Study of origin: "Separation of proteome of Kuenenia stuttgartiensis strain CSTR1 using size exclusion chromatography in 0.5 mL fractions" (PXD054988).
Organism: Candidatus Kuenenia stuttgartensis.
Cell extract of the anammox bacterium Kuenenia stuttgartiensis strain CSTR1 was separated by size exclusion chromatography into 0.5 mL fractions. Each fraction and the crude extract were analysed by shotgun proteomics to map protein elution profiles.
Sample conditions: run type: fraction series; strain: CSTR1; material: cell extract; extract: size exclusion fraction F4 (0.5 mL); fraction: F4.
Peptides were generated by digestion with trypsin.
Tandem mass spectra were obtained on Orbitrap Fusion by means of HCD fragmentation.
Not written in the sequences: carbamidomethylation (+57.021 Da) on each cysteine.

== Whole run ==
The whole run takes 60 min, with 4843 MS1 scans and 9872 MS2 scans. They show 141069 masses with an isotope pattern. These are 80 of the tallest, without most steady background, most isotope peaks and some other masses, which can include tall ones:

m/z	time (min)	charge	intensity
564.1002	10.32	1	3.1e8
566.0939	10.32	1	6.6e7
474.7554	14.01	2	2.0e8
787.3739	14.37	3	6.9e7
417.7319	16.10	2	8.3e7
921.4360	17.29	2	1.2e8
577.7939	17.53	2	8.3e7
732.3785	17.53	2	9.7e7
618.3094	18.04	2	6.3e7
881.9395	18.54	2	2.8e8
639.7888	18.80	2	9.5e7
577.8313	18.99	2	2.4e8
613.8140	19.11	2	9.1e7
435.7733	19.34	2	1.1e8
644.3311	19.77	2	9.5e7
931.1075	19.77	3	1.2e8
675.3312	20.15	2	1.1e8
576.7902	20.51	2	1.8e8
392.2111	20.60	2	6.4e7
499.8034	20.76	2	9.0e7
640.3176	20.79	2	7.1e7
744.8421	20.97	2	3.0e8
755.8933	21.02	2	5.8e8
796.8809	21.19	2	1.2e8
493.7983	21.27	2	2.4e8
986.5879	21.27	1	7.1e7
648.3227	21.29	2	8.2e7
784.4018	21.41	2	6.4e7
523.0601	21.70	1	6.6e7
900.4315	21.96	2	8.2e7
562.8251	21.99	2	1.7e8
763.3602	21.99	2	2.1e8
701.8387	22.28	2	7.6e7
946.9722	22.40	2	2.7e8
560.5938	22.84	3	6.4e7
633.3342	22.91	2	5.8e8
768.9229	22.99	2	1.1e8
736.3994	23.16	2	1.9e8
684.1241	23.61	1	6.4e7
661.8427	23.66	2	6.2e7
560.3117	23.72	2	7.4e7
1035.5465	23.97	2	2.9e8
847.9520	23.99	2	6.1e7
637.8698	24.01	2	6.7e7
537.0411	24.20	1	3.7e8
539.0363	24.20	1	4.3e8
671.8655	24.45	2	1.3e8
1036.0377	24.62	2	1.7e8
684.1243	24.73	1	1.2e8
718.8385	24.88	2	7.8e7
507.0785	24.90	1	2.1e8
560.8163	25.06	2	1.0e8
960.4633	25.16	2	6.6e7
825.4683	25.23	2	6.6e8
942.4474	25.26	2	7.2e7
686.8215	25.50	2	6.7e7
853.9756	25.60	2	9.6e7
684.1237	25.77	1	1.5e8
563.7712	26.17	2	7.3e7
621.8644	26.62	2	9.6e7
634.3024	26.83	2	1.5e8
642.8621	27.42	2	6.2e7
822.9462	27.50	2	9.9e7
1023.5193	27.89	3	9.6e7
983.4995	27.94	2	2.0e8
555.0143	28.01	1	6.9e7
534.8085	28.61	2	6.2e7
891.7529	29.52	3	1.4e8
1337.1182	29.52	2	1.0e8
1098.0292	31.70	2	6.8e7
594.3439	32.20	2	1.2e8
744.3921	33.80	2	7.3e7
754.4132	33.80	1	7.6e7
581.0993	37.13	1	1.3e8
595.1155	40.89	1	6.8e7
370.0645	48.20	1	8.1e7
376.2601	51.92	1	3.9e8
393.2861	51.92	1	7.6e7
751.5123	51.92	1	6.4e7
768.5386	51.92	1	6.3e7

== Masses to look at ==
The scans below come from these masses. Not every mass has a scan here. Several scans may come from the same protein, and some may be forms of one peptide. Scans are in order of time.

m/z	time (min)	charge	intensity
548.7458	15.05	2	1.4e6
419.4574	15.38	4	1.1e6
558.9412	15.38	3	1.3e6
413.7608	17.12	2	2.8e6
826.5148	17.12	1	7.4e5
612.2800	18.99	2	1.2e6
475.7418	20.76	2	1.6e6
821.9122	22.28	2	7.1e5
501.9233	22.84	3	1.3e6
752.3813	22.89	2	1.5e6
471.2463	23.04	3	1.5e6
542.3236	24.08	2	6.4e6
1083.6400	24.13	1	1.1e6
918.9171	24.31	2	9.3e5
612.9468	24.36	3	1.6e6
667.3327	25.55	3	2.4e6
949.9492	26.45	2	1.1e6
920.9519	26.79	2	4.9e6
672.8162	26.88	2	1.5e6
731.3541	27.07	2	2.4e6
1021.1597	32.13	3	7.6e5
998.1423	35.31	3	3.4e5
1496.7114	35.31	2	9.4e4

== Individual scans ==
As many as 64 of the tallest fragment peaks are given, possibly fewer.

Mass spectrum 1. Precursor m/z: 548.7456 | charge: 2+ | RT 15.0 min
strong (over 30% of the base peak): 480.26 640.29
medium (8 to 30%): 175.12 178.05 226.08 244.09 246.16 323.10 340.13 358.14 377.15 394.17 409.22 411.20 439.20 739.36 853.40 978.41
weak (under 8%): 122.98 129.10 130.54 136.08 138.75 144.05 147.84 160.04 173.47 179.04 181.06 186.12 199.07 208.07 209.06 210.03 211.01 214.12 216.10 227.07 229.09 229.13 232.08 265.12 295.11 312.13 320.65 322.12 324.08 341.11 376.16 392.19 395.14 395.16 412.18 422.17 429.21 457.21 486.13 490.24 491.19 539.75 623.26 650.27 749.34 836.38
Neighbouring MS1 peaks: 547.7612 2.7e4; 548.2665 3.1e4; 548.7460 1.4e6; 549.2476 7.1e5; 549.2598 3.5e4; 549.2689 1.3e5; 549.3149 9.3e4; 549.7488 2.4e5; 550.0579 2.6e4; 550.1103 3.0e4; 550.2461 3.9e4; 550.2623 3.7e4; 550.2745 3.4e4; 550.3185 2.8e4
Best match: ENNVCAYAR
Conf.: 99%
Explained peaks: 175.12 is y1 | 246.16 is y2 | 409.22 is y3 | 480.26 is y4 | 640.29 is y5 | 320.65 is y5^2 | 739.36 is y6 | 853.40 is y7 | 244.09 is b2 | 358.14 is b3 | 457.21 is b4 | 229.13 is y2-NH3 | 392.19 is y3-NH3 | 623.26 is y5-NH3 | 312.13 is y5-NH3^2 | 836.38 is y7-NH3 | 226.08 is b2-H2O | 227.07 is b2-NH3 | 340.13 is b3-H2O | 341.11 is b3-NH3 | 439.20 is b4-H2O | 216.10 is a2 | 429.21 is a4 | 186.12 is int(NV-CO) | 214.12 is int(NV) | 229.09 is int(NN) | 232.08 is int(CA) | 395.14 is int(CAY) | 136.08 is imm. Y

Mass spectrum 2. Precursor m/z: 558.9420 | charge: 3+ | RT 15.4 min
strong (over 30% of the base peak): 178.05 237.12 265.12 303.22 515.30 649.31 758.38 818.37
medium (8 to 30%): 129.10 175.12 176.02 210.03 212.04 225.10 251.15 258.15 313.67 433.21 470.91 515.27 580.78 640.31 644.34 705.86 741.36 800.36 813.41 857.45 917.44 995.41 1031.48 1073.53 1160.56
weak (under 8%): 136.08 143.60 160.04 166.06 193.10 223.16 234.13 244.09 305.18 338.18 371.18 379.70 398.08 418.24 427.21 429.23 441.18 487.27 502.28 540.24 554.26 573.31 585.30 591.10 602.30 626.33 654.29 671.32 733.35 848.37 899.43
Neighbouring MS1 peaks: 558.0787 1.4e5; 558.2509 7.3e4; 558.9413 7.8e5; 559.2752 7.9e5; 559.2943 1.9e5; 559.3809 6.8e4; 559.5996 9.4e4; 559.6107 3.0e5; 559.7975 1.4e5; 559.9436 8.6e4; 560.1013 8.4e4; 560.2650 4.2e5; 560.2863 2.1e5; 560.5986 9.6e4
Best match: TYIHSSEVNEPDKR
Conf.: 99%
Explained peaks: 175.12 is y1 | 303.22 is y2 | 418.24 is y3 | 515.30 is y4 | 258.15 is y4^2 | 644.34 is y5 | 758.38 is y6 | 379.70 is y6^2 | 857.45 is y7 | 429.23 is y7^2 | 1073.53 is y9 | 1160.56 is y10 | 580.78 is y10^2 | 649.31 is y11^2 | 433.21 is y11^3 | 705.86 is y12^2 | 470.91 is y12^3 | 265.12 is b2 | 515.27 is b4 | 602.30 is b5 | 818.37 is b7 | 917.44 is b8 | 1031.48 is b9 | 143.60 is y2-NH3^2 | 626.33 is y5-H2O | 313.67 is y5-H2O^2 | 741.36 is y6-NH3 | 371.18 is y6-NH3^2 | 640.31 is y11-H2O^2 | 671.32 is b6-H2O | 800.36 is b7-H2O | 899.43 is b8-H2O | 237.12 is a2 | 487.27 is a4 | 223.16 is int(IH-CO) | 225.10 is int(HS) | 244.09 is int(NE) | 251.15 is int(IH) | 338.18 is int(IHS) | 441.18 is int(HSSE) | 136.08 is imm. Y

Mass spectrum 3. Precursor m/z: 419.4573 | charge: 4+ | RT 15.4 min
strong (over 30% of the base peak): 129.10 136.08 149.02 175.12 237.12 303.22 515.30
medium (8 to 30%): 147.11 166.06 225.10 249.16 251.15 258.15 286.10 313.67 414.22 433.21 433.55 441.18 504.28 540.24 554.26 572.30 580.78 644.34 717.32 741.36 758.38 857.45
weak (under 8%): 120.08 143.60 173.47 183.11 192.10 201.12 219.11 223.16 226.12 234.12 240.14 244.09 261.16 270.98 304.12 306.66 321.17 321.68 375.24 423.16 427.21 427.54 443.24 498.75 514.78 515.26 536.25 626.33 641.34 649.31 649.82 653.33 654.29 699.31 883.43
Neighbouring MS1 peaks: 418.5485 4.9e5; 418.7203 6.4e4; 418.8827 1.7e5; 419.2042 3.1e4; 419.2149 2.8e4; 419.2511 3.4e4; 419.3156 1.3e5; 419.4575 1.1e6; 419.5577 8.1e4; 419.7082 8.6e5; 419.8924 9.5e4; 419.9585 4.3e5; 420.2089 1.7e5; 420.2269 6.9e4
Same neutral mass as scan 2, in a different charge state and at about the same time. Shared peaks include that scan's y4, y4^2, y5, y6, y7, y10^2, y11^2 and y11^3.
Best match: TYIHSSEVNEPDKR
Conf.: 99%
Explained peaks: 175.12 is y1 | 303.22 is y2 | 515.30 is y4 | 258.15 is y4^2 | 644.34 is y5 | 758.38 is y6 | 857.45 is y7 | 580.78 is y10^2 | 649.31 is y11^2 | 433.21 is y11^3 | 515.26 is b4 | 143.60 is y2-NH3^2 | 626.33 is y5-H2O | 313.67 is y5-H2O^2 | 741.36 is y6-NH3 | 237.12 is a2 | 223.16 is int(IH-CO) | 225.10 is int(HS) | 244.09 is int(NE) | 251.15 is int(IH) | 286.10 is int(SSE-H2O) | 304.12 is int(SSE) | 414.22 is int(YIH) | 441.18 is int(HSSE) | 136.08 is imm. Y | 433.55 is y11^3 13C | 649.82 is y11^2 13C

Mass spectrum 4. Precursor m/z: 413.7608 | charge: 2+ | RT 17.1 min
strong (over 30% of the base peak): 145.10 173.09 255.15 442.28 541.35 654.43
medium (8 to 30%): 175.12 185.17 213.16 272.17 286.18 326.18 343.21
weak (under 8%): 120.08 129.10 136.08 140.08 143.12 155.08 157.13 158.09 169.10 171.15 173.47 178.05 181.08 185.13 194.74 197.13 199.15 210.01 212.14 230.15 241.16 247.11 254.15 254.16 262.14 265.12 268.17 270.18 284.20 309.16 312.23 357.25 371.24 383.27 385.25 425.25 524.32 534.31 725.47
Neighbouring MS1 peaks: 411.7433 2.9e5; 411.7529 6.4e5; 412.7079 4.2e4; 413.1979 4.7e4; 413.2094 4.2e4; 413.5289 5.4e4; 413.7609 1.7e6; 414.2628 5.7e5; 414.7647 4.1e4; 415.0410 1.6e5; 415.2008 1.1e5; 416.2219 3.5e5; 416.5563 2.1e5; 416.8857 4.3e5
Best match: TAIVVAPR
Conf.: 99%
Explained peaks: 175.12 is y1 | 272.17 is y2 | 343.21 is y3 | 442.28 is y4 | 541.35 is y5 | 654.43 is y6 | 725.47 is y7 | 173.09 is b2 | 286.18 is b3 | 385.25 is b4 | 158.09 is y1-NH3 | 254.16 is y2-H2O | 255.15 is y2-NH3 | 326.18 is y3-NH3 | 425.25 is y4-NH3 | 524.32 is y5-NH3 | 155.08 is b2-H2O | 268.17 is b3-H2O | 145.10 is a2 | 357.25 is a4 | 157.13 is int(AI-CO) | 169.10 is int(AP) | 171.15 is int(VV-CO) | 185.13 is int(AI) | 185.17 is int(IV-CO) | 199.15 is int(VV) | 213.16 is int(IV) | 270.18 is int(VVA) | 284.20 is int(AIV) | 312.23 is int(IVV) | 383.27 is int(AIVV)

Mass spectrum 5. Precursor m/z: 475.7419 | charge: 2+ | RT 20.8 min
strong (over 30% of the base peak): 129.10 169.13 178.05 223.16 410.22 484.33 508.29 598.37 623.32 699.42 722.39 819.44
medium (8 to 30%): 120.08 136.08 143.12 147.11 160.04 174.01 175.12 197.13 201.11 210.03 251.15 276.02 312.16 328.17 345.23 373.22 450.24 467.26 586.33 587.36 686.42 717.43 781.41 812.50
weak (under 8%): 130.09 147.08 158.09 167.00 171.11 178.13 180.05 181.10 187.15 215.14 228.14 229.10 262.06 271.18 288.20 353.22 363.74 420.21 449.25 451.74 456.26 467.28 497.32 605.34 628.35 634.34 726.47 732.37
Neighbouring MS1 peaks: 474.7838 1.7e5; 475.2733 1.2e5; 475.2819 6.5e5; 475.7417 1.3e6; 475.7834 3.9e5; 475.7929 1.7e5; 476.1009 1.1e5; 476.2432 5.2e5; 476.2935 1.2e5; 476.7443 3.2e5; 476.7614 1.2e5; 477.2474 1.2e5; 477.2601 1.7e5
Best match: MPVDYGLR
Conf.: 99%
Explained peaks: 175.12 is y1 | 288.20 is y2 | 345.23 is y3 | 508.29 is y4 | 623.32 is y5 | 722.39 is y6 | 819.44 is y7 | 410.22 is y7^2 | 229.10 is b2 | 328.17 is b3 | 158.09 is y1-NH3 | 271.18 is y2-NH3 | 201.11 is a2 | 312.16 is int(PVD) | 136.08 is imm. Y

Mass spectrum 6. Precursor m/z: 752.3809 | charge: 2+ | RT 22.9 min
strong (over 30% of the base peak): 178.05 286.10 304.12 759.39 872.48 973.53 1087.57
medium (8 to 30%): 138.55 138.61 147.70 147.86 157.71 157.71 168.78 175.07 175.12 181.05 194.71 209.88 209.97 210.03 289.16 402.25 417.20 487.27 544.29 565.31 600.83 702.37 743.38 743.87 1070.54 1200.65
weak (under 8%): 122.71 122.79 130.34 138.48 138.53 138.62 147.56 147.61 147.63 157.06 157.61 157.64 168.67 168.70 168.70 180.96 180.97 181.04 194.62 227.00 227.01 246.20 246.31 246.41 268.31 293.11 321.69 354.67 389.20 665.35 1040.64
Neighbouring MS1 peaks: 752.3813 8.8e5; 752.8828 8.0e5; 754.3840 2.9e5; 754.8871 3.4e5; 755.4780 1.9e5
Best match: SSEINTLGHYLNR
Conf.: 99%
Explained peaks: 175.12 is y1 | 289.16 is y2 | 402.25 is y3 | 565.31 is y4 | 702.37 is y5 | 759.39 is y6 | 872.48 is y7 | 973.53 is y8 | 487.27 is y8^2 | 1087.57 is y9 | 544.29 is y9^2 | 1200.65 is y10 | 600.83 is y10^2 | 665.35 is y11^2 | 175.07 is b2 | 304.12 is b3 | 417.20 is b4 | 1070.54 is y9-NH3 | 157.06 is b2-H2O | 286.10 is b3-H2O | 389.20 is a4 | 743.38 is p-H2O^2 | 743.87 is p-NH3^2

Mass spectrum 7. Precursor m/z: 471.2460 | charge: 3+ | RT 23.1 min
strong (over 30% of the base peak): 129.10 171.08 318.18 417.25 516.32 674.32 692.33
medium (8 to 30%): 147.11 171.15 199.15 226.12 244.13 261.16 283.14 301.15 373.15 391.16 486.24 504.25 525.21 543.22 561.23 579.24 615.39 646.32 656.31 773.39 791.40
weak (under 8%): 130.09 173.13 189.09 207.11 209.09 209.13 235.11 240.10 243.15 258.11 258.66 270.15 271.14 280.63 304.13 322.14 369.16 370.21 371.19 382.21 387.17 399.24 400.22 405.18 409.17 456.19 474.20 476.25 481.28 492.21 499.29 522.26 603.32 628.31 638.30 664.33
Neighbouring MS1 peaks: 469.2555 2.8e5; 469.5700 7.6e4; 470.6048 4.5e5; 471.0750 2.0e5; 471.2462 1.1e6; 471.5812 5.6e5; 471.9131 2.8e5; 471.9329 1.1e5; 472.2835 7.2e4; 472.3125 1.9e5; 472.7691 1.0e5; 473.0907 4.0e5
Best match: not identified

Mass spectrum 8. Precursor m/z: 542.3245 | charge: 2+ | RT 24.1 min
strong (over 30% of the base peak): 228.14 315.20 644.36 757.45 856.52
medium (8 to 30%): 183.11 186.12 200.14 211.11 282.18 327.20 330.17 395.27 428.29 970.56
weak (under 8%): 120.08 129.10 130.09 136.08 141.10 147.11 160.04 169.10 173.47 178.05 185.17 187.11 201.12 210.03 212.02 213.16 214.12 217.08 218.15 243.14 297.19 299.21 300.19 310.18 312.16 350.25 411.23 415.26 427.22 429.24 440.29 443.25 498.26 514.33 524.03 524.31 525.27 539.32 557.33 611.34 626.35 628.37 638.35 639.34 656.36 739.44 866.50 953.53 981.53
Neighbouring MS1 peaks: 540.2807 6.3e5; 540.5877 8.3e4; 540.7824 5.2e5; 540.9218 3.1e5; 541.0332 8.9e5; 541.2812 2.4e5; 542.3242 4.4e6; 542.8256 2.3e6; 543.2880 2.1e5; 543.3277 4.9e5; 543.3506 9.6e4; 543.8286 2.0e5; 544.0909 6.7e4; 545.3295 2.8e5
Best match: INVLSEIPAK
Conf.: 99%
Explained peaks: 147.11 is y1 | 218.15 is y2 | 315.20 is y3 | 428.29 is y4 | 557.33 is y5 | 644.36 is y6 | 757.45 is y7 | 856.52 is y8 | 970.56 is y9 | 228.14 is b2 | 327.20 is b3 | 440.29 is b4 | 656.36 is b6 | 866.50 is b8 | 129.10 is y1-H2O | 130.09 is y1-NH3 | 201.12 is y2-NH3 | 297.19 is y3-H2O | 539.32 is y5-H2O | 626.35 is y6-H2O | 739.44 is y7-H2O | 953.53 is y9-NH3 | 211.11 is b2-NH3 | 310.18 is b3-NH3 | 638.35 is b6-H2O | 639.34 is b6-NH3 | 200.14 is a2 | 299.21 is a3 | 628.37 is a6 | 141.10 is int(PA-CO) | 169.10 is int(PA) | 185.17 is int(VL-CO) | 186.12 is int(NV-CO) | 213.16 is int(VL) | 214.12 is int(NV) | 217.08 is int(SE) | 243.14 is int(EI) | 282.18 is int(IPA) | 300.19 is int(VLS) | 312.16 is int(LSE-H2O) | 330.17 is int(LSE) | 411.23 is int(EIPA) | 427.22 is int(SEIP) | 429.24 is int(VLSE) | 443.25 is int(LSEI)

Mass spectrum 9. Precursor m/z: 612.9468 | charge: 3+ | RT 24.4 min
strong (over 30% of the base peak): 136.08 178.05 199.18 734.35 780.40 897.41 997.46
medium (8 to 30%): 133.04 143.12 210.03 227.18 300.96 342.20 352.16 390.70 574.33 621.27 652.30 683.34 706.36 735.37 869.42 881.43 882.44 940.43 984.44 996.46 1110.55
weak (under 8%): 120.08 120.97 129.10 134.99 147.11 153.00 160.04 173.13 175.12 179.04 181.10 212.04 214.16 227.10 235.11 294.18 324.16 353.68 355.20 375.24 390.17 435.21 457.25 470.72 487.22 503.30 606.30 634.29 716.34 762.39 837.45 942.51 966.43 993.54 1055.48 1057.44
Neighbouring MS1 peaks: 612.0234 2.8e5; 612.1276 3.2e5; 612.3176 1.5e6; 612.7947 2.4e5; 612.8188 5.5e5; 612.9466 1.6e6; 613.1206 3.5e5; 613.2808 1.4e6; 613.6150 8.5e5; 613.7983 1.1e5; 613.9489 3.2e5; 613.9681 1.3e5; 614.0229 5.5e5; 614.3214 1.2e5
Best match: VDHPDGLYCPPEYFK
Conf.: 99%
Explained peaks: 147.11 is y1 | 294.18 is y2 | 457.25 is y3 | 683.34 is y5 | 780.40 is y6 | 390.70 is y6^2 | 940.43 is y7 | 470.72 is y7^2 | 352.16 is b3 | 621.27 is b6 | 734.35 is b7 | 897.41 is b8 | 1057.44 is b9 | 129.10 is y1-H2O | 762.39 is y6-H2O | 716.34 is b7-H2O | 706.36 is a7 | 869.42 is a8 | 324.16 is int(PPE) | 390.17 is int(PEY) | 487.22 is int(PPEY) | 634.29 is int(PPEYF) | 120.08 is imm. F | 133.04 is imm. C(cam) | 136.08 is imm. Y

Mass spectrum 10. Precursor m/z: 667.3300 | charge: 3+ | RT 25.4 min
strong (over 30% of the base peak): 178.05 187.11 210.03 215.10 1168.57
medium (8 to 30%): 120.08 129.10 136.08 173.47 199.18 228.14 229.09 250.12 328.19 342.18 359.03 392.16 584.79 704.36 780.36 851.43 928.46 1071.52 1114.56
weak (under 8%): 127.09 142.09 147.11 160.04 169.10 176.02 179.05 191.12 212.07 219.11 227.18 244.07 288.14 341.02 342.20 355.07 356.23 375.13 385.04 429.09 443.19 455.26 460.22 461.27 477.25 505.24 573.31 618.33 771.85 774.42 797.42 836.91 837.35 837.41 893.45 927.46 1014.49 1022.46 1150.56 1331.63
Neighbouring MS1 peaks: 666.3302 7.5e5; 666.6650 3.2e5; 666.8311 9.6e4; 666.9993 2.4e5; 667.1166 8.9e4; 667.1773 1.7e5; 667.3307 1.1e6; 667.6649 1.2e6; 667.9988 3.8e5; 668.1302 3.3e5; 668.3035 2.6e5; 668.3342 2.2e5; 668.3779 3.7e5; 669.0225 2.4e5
Best match: DVLLNNYPGYFNEEGKK
Conf.: 99%
Explained peaks: 147.11 is y1 | 461.27 is y4 | 704.36 is y6 | 851.43 is y7 | 1014.49 is y8 | 1071.52 is y9 | 1168.57 is y10 | 584.79 is y10^2 | 1331.63 is y11 | 780.36 is y13^2 | 836.91 is y14^2 | 893.45 is y15^2 | 215.10 is b2 | 328.19 is b3 | 129.10 is y1-H2O | 1150.56 is y10-H2O | 771.85 is y13-NH3^2 | 187.11 is a2 | 199.18 is int(LL-CO) | 227.18 is int(LL) | 228.14 is int(LN) | 229.09 is int(NN) | 342.18 is int(LNN) | 392.16 is int(NNY) | 455.26 is int(LLNN) | 505.24 is int(LNNY) | 120.08 is imm. F | 136.08 is imm. Y | 837.41 is y14^2 13C

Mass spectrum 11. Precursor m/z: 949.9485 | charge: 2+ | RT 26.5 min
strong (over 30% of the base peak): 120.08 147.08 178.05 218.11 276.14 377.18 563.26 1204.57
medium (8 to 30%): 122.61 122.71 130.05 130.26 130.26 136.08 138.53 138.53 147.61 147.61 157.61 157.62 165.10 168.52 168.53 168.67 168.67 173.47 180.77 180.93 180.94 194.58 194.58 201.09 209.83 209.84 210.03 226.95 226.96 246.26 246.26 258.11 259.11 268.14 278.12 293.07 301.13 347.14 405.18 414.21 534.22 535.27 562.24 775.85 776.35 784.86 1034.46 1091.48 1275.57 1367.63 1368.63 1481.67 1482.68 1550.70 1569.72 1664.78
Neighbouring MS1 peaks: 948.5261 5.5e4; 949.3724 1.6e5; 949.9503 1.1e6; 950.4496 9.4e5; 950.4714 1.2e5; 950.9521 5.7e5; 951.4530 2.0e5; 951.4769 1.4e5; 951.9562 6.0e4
Best match: FQEEISHYGIYNSIAQ
Conf.: 99%
Explained peaks: 147.08 is y1 | 218.11 is y2 | 276.14 is b2 | 405.18 is b3 | 534.22 is b4 | 1034.46 is b8 | 1091.48 is b9 | 1204.57 is b10 | 1367.63 is b11 | 1481.67 is b12 | 784.86 is b13^2 | 130.05 is y1-NH3 | 201.09 is y2-NH3 | 259.11 is b2-NH3 | 1550.70 is b13-H2O | 775.85 is b13-H2O^2 | 776.35 is b13-NH3^2 | 377.18 is a3 | 258.11 is int(QE) | 278.12 is int(YN) | 301.13 is int(HY) | 120.08 is imm. F | 136.08 is imm. Y | 1368.63 is b11 13C | 1482.68 is b12 13C

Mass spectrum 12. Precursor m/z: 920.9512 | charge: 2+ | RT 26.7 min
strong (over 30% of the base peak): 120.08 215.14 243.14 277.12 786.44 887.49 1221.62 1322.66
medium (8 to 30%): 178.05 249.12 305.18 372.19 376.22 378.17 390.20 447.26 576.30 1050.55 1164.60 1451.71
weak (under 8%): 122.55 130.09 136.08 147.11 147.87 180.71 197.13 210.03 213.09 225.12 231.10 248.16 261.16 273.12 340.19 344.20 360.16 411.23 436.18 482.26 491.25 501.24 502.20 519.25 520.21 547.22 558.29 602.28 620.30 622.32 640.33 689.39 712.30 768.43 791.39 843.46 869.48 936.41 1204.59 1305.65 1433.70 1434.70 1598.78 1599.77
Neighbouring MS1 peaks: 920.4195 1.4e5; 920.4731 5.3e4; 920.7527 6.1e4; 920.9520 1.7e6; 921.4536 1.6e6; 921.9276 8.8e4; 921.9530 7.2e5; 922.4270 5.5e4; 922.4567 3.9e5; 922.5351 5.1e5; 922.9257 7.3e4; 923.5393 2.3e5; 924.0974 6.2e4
Best match: ELFETGNYTPLEAAGTK
Conf.: 99%
Explained peaks: 147.11 is y1 | 248.16 is y2 | 305.18 is y3 | 376.22 is y4 | 447.26 is y5 | 576.30 is y6 | 689.39 is y7 | 786.44 is y8 | 887.49 is y9 | 1050.55 is y10 | 1164.60 is y11 | 1221.62 is y12 | 1322.66 is y13 | 1451.71 is y14 | 1598.78 is y15 | 243.14 is b2 | 390.20 is b3 | 519.25 is b4 | 620.30 is b5 | 130.09 is y1-NH3 | 558.29 is y6-H2O | 768.43 is y8-H2O | 869.48 is y9-H2O | 1204.59 is y12-NH3 | 1305.65 is y13-NH3 | 1433.70 is y14-H2O | 225.12 is b2-H2O | 372.19 is b3-H2O | 501.24 is b4-H2O | 602.28 is b5-H2O | 936.41 is b8-H2O | 215.14 is a2 | 491.25 is a4 | 213.09 is int(ET-H2O) | 231.10 is int(ET) | 249.12 is int(FE-CO) | 261.16 is int(LF) | 273.12 is int(TGN) | 277.12 is int(FE) | 340.19 is int(PLE) | 360.16 is int(FET-H2O) | 378.17 is int(FET) | 411.23 is int(PLEA) | 436.18 is int(TGNY) | 482.26 is int(PLEAA) | 120.08 is imm. F | 136.08 is imm. Y | 1599.77 is y15 13C

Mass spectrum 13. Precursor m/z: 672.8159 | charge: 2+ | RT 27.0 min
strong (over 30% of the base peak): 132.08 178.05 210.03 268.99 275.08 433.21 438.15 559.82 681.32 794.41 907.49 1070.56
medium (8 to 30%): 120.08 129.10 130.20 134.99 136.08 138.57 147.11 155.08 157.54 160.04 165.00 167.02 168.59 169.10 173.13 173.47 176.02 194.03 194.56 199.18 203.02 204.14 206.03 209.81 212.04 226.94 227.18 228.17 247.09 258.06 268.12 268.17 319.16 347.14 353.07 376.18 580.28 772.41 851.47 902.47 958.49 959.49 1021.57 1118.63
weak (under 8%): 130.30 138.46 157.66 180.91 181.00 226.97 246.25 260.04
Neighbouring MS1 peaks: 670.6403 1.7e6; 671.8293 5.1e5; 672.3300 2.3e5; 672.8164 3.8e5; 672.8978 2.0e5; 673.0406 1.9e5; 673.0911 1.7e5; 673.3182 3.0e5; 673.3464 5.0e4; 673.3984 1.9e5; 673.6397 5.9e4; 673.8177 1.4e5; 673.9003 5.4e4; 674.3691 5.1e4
Best match: NCYLLTFGGN(deam)GK
Conf.: 99%
Explained peaks: 147.11 is y1 | 204.14 is y2 | 319.16 is y3 | 376.18 is y4 | 433.21 is y5 | 580.28 is y6 | 681.32 is y7 | 794.41 is y8 | 907.49 is y9 | 1070.56 is y10 | 275.08 is b2 | 438.15 is b3 | 129.10 is y1-H2O | 258.06 is b2-NH3 | 247.09 is a2 | 120.08 is imm. F | 136.08 is imm. Y

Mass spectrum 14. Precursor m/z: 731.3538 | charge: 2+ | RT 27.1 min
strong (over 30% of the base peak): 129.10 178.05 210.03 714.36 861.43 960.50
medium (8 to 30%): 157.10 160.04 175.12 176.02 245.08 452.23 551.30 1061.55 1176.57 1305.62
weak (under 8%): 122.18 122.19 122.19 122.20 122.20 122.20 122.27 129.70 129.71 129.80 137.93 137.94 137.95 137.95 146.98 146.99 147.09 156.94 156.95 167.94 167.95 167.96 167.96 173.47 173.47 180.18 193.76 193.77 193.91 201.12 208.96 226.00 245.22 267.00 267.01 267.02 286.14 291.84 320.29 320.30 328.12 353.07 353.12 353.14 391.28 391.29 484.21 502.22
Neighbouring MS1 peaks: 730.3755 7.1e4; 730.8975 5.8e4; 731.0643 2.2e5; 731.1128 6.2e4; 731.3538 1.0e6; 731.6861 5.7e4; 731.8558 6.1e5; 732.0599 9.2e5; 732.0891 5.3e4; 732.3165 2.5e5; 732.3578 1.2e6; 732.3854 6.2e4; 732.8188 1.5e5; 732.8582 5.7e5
Best match: GVEDTVFYVYNR
Conf.: 99%
Explained peaks: 175.12 is y1 | 452.23 is y3 | 551.30 is y4 | 714.36 is y5 | 861.43 is y6 | 960.50 is y7 | 1061.55 is y8 | 1176.57 is y9 | 1305.62 is y10 | 157.10 is b2 | 286.14 is b3 | 502.22 is b5 | 484.21 is b5-H2O | 129.10 is a2 | 201.12 is int(TV) | 245.08 is int(ED)

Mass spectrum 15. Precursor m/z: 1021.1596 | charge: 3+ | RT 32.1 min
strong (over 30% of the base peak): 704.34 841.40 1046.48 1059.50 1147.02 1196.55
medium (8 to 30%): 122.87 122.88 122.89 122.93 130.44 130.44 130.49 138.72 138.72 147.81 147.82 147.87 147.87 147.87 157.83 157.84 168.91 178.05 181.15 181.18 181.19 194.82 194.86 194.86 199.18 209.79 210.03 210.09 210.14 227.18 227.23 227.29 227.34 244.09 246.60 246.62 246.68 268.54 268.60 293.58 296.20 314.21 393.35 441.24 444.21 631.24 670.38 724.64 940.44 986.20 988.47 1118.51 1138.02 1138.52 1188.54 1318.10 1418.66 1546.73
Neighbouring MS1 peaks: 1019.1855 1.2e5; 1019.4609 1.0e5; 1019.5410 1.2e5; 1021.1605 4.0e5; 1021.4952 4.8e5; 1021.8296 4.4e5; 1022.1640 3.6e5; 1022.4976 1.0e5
Best match: LISLNEVGGSPDWFGTSIEAFHGQNTER
Conf.: 99%
Explained peaks: 704.34 is y6 | 841.40 is y7 | 988.47 is y8 | 1059.50 is y9 | 1188.54 is y10 | 1546.73 is y14 | 940.44 is y16^2 | 1046.48 is y18^2 | 1118.51 is y20^2 | 1147.02 is y21^2 | 1196.55 is y22^2 | 1318.10 is y24^2 | 227.18 is b2 | 314.21 is b3 | 670.38 is b6 | 1138.02 is y21-H2O^2 | 1138.52 is y21-NH3^2 | 296.20 is b3-H2O | 199.18 is a2 | 244.09 is int(NE) | 444.21 is int(SLNE)

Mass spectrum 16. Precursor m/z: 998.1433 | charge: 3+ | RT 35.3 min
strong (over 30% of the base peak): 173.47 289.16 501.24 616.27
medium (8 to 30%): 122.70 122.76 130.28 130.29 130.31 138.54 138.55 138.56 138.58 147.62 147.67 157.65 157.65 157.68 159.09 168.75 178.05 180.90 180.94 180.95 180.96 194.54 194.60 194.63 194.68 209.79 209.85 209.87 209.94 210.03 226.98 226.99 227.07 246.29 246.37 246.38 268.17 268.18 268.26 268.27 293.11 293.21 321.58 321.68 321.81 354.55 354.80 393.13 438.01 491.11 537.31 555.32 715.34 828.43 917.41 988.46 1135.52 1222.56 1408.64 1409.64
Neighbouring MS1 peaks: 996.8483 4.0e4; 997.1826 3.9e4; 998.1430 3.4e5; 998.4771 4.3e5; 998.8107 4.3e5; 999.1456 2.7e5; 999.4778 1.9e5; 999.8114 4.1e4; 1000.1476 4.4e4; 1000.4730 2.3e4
Best match: ITSPGVPDIYQGNEIWSFCLVDPDNR
Conf.: 90%
Explained peaks: 289.16 is y2 | 501.24 is y4 | 616.27 is y5 | 715.34 is y6 | 828.43 is y7 | 988.46 is y8 | 1135.52 is y9 | 1222.56 is y10 | 1408.64 is y11 | 555.32 is b6 | 537.31 is b6-H2O | 159.09 is imm. W | 1409.64 is y11 13C

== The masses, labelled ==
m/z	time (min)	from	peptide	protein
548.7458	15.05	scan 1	ENNVCAYAR	treY
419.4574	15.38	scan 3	TYIHSSEVNEPDKR	treY
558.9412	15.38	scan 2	TYIHSSEVNEPDKR	treY
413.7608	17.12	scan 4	TAIVVAPR	treY
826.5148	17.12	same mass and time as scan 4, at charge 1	TAIVVAPR	treY
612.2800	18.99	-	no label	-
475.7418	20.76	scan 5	MPVDYGLR	treY
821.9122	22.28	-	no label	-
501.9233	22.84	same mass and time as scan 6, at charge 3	SSEINTLGHYLNR	treY
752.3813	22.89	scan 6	SSEINTLGHYLNR	treY
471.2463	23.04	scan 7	no label	-
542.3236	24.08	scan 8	INVLSEIPAK	treY
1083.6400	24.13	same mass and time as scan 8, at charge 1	INVLSEIPAK	treY
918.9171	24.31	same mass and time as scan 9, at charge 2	VDHPDGLYCPPEYFK	treY
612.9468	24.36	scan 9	VDHPDGLYCPPEYFK	treY
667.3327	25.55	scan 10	DVLLNNYPGYFNEEGKK	treY
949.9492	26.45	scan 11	FQEEISHYGIYNSIAQ	treY
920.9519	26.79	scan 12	ELFETGNYTPLEAAGTK	treY
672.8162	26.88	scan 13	NCYLLTFGGN(deam)GK	treY
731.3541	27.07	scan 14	GVEDTVFYVYNR	treY
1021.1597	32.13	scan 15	LISLNEVGGSPDWFGTSIEAFHGQNTER	treY
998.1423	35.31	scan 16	ITSPGVPDIYQGNEIWSFCLVDPDNR	treY
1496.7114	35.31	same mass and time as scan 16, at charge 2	ITSPGVPDIYQGNEIWSFCLVDPDNR	treY

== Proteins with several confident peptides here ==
- Scans 1, 2, 3, 4, 5, 6, 8, 9, 10, 11, 12, 13, 14, 15 and 16: 14 peptides of Malto-oligosyltrehalose synthase (treY, Q1Q1C4, Kuenenia stuttgartiensis). These scans cover residues 343-357, 362-373, 485-497, 529-542, 568-584, 604-643, 669-678, 787-802, 807-840, 889-914 and 920-927 of its 1000 residues.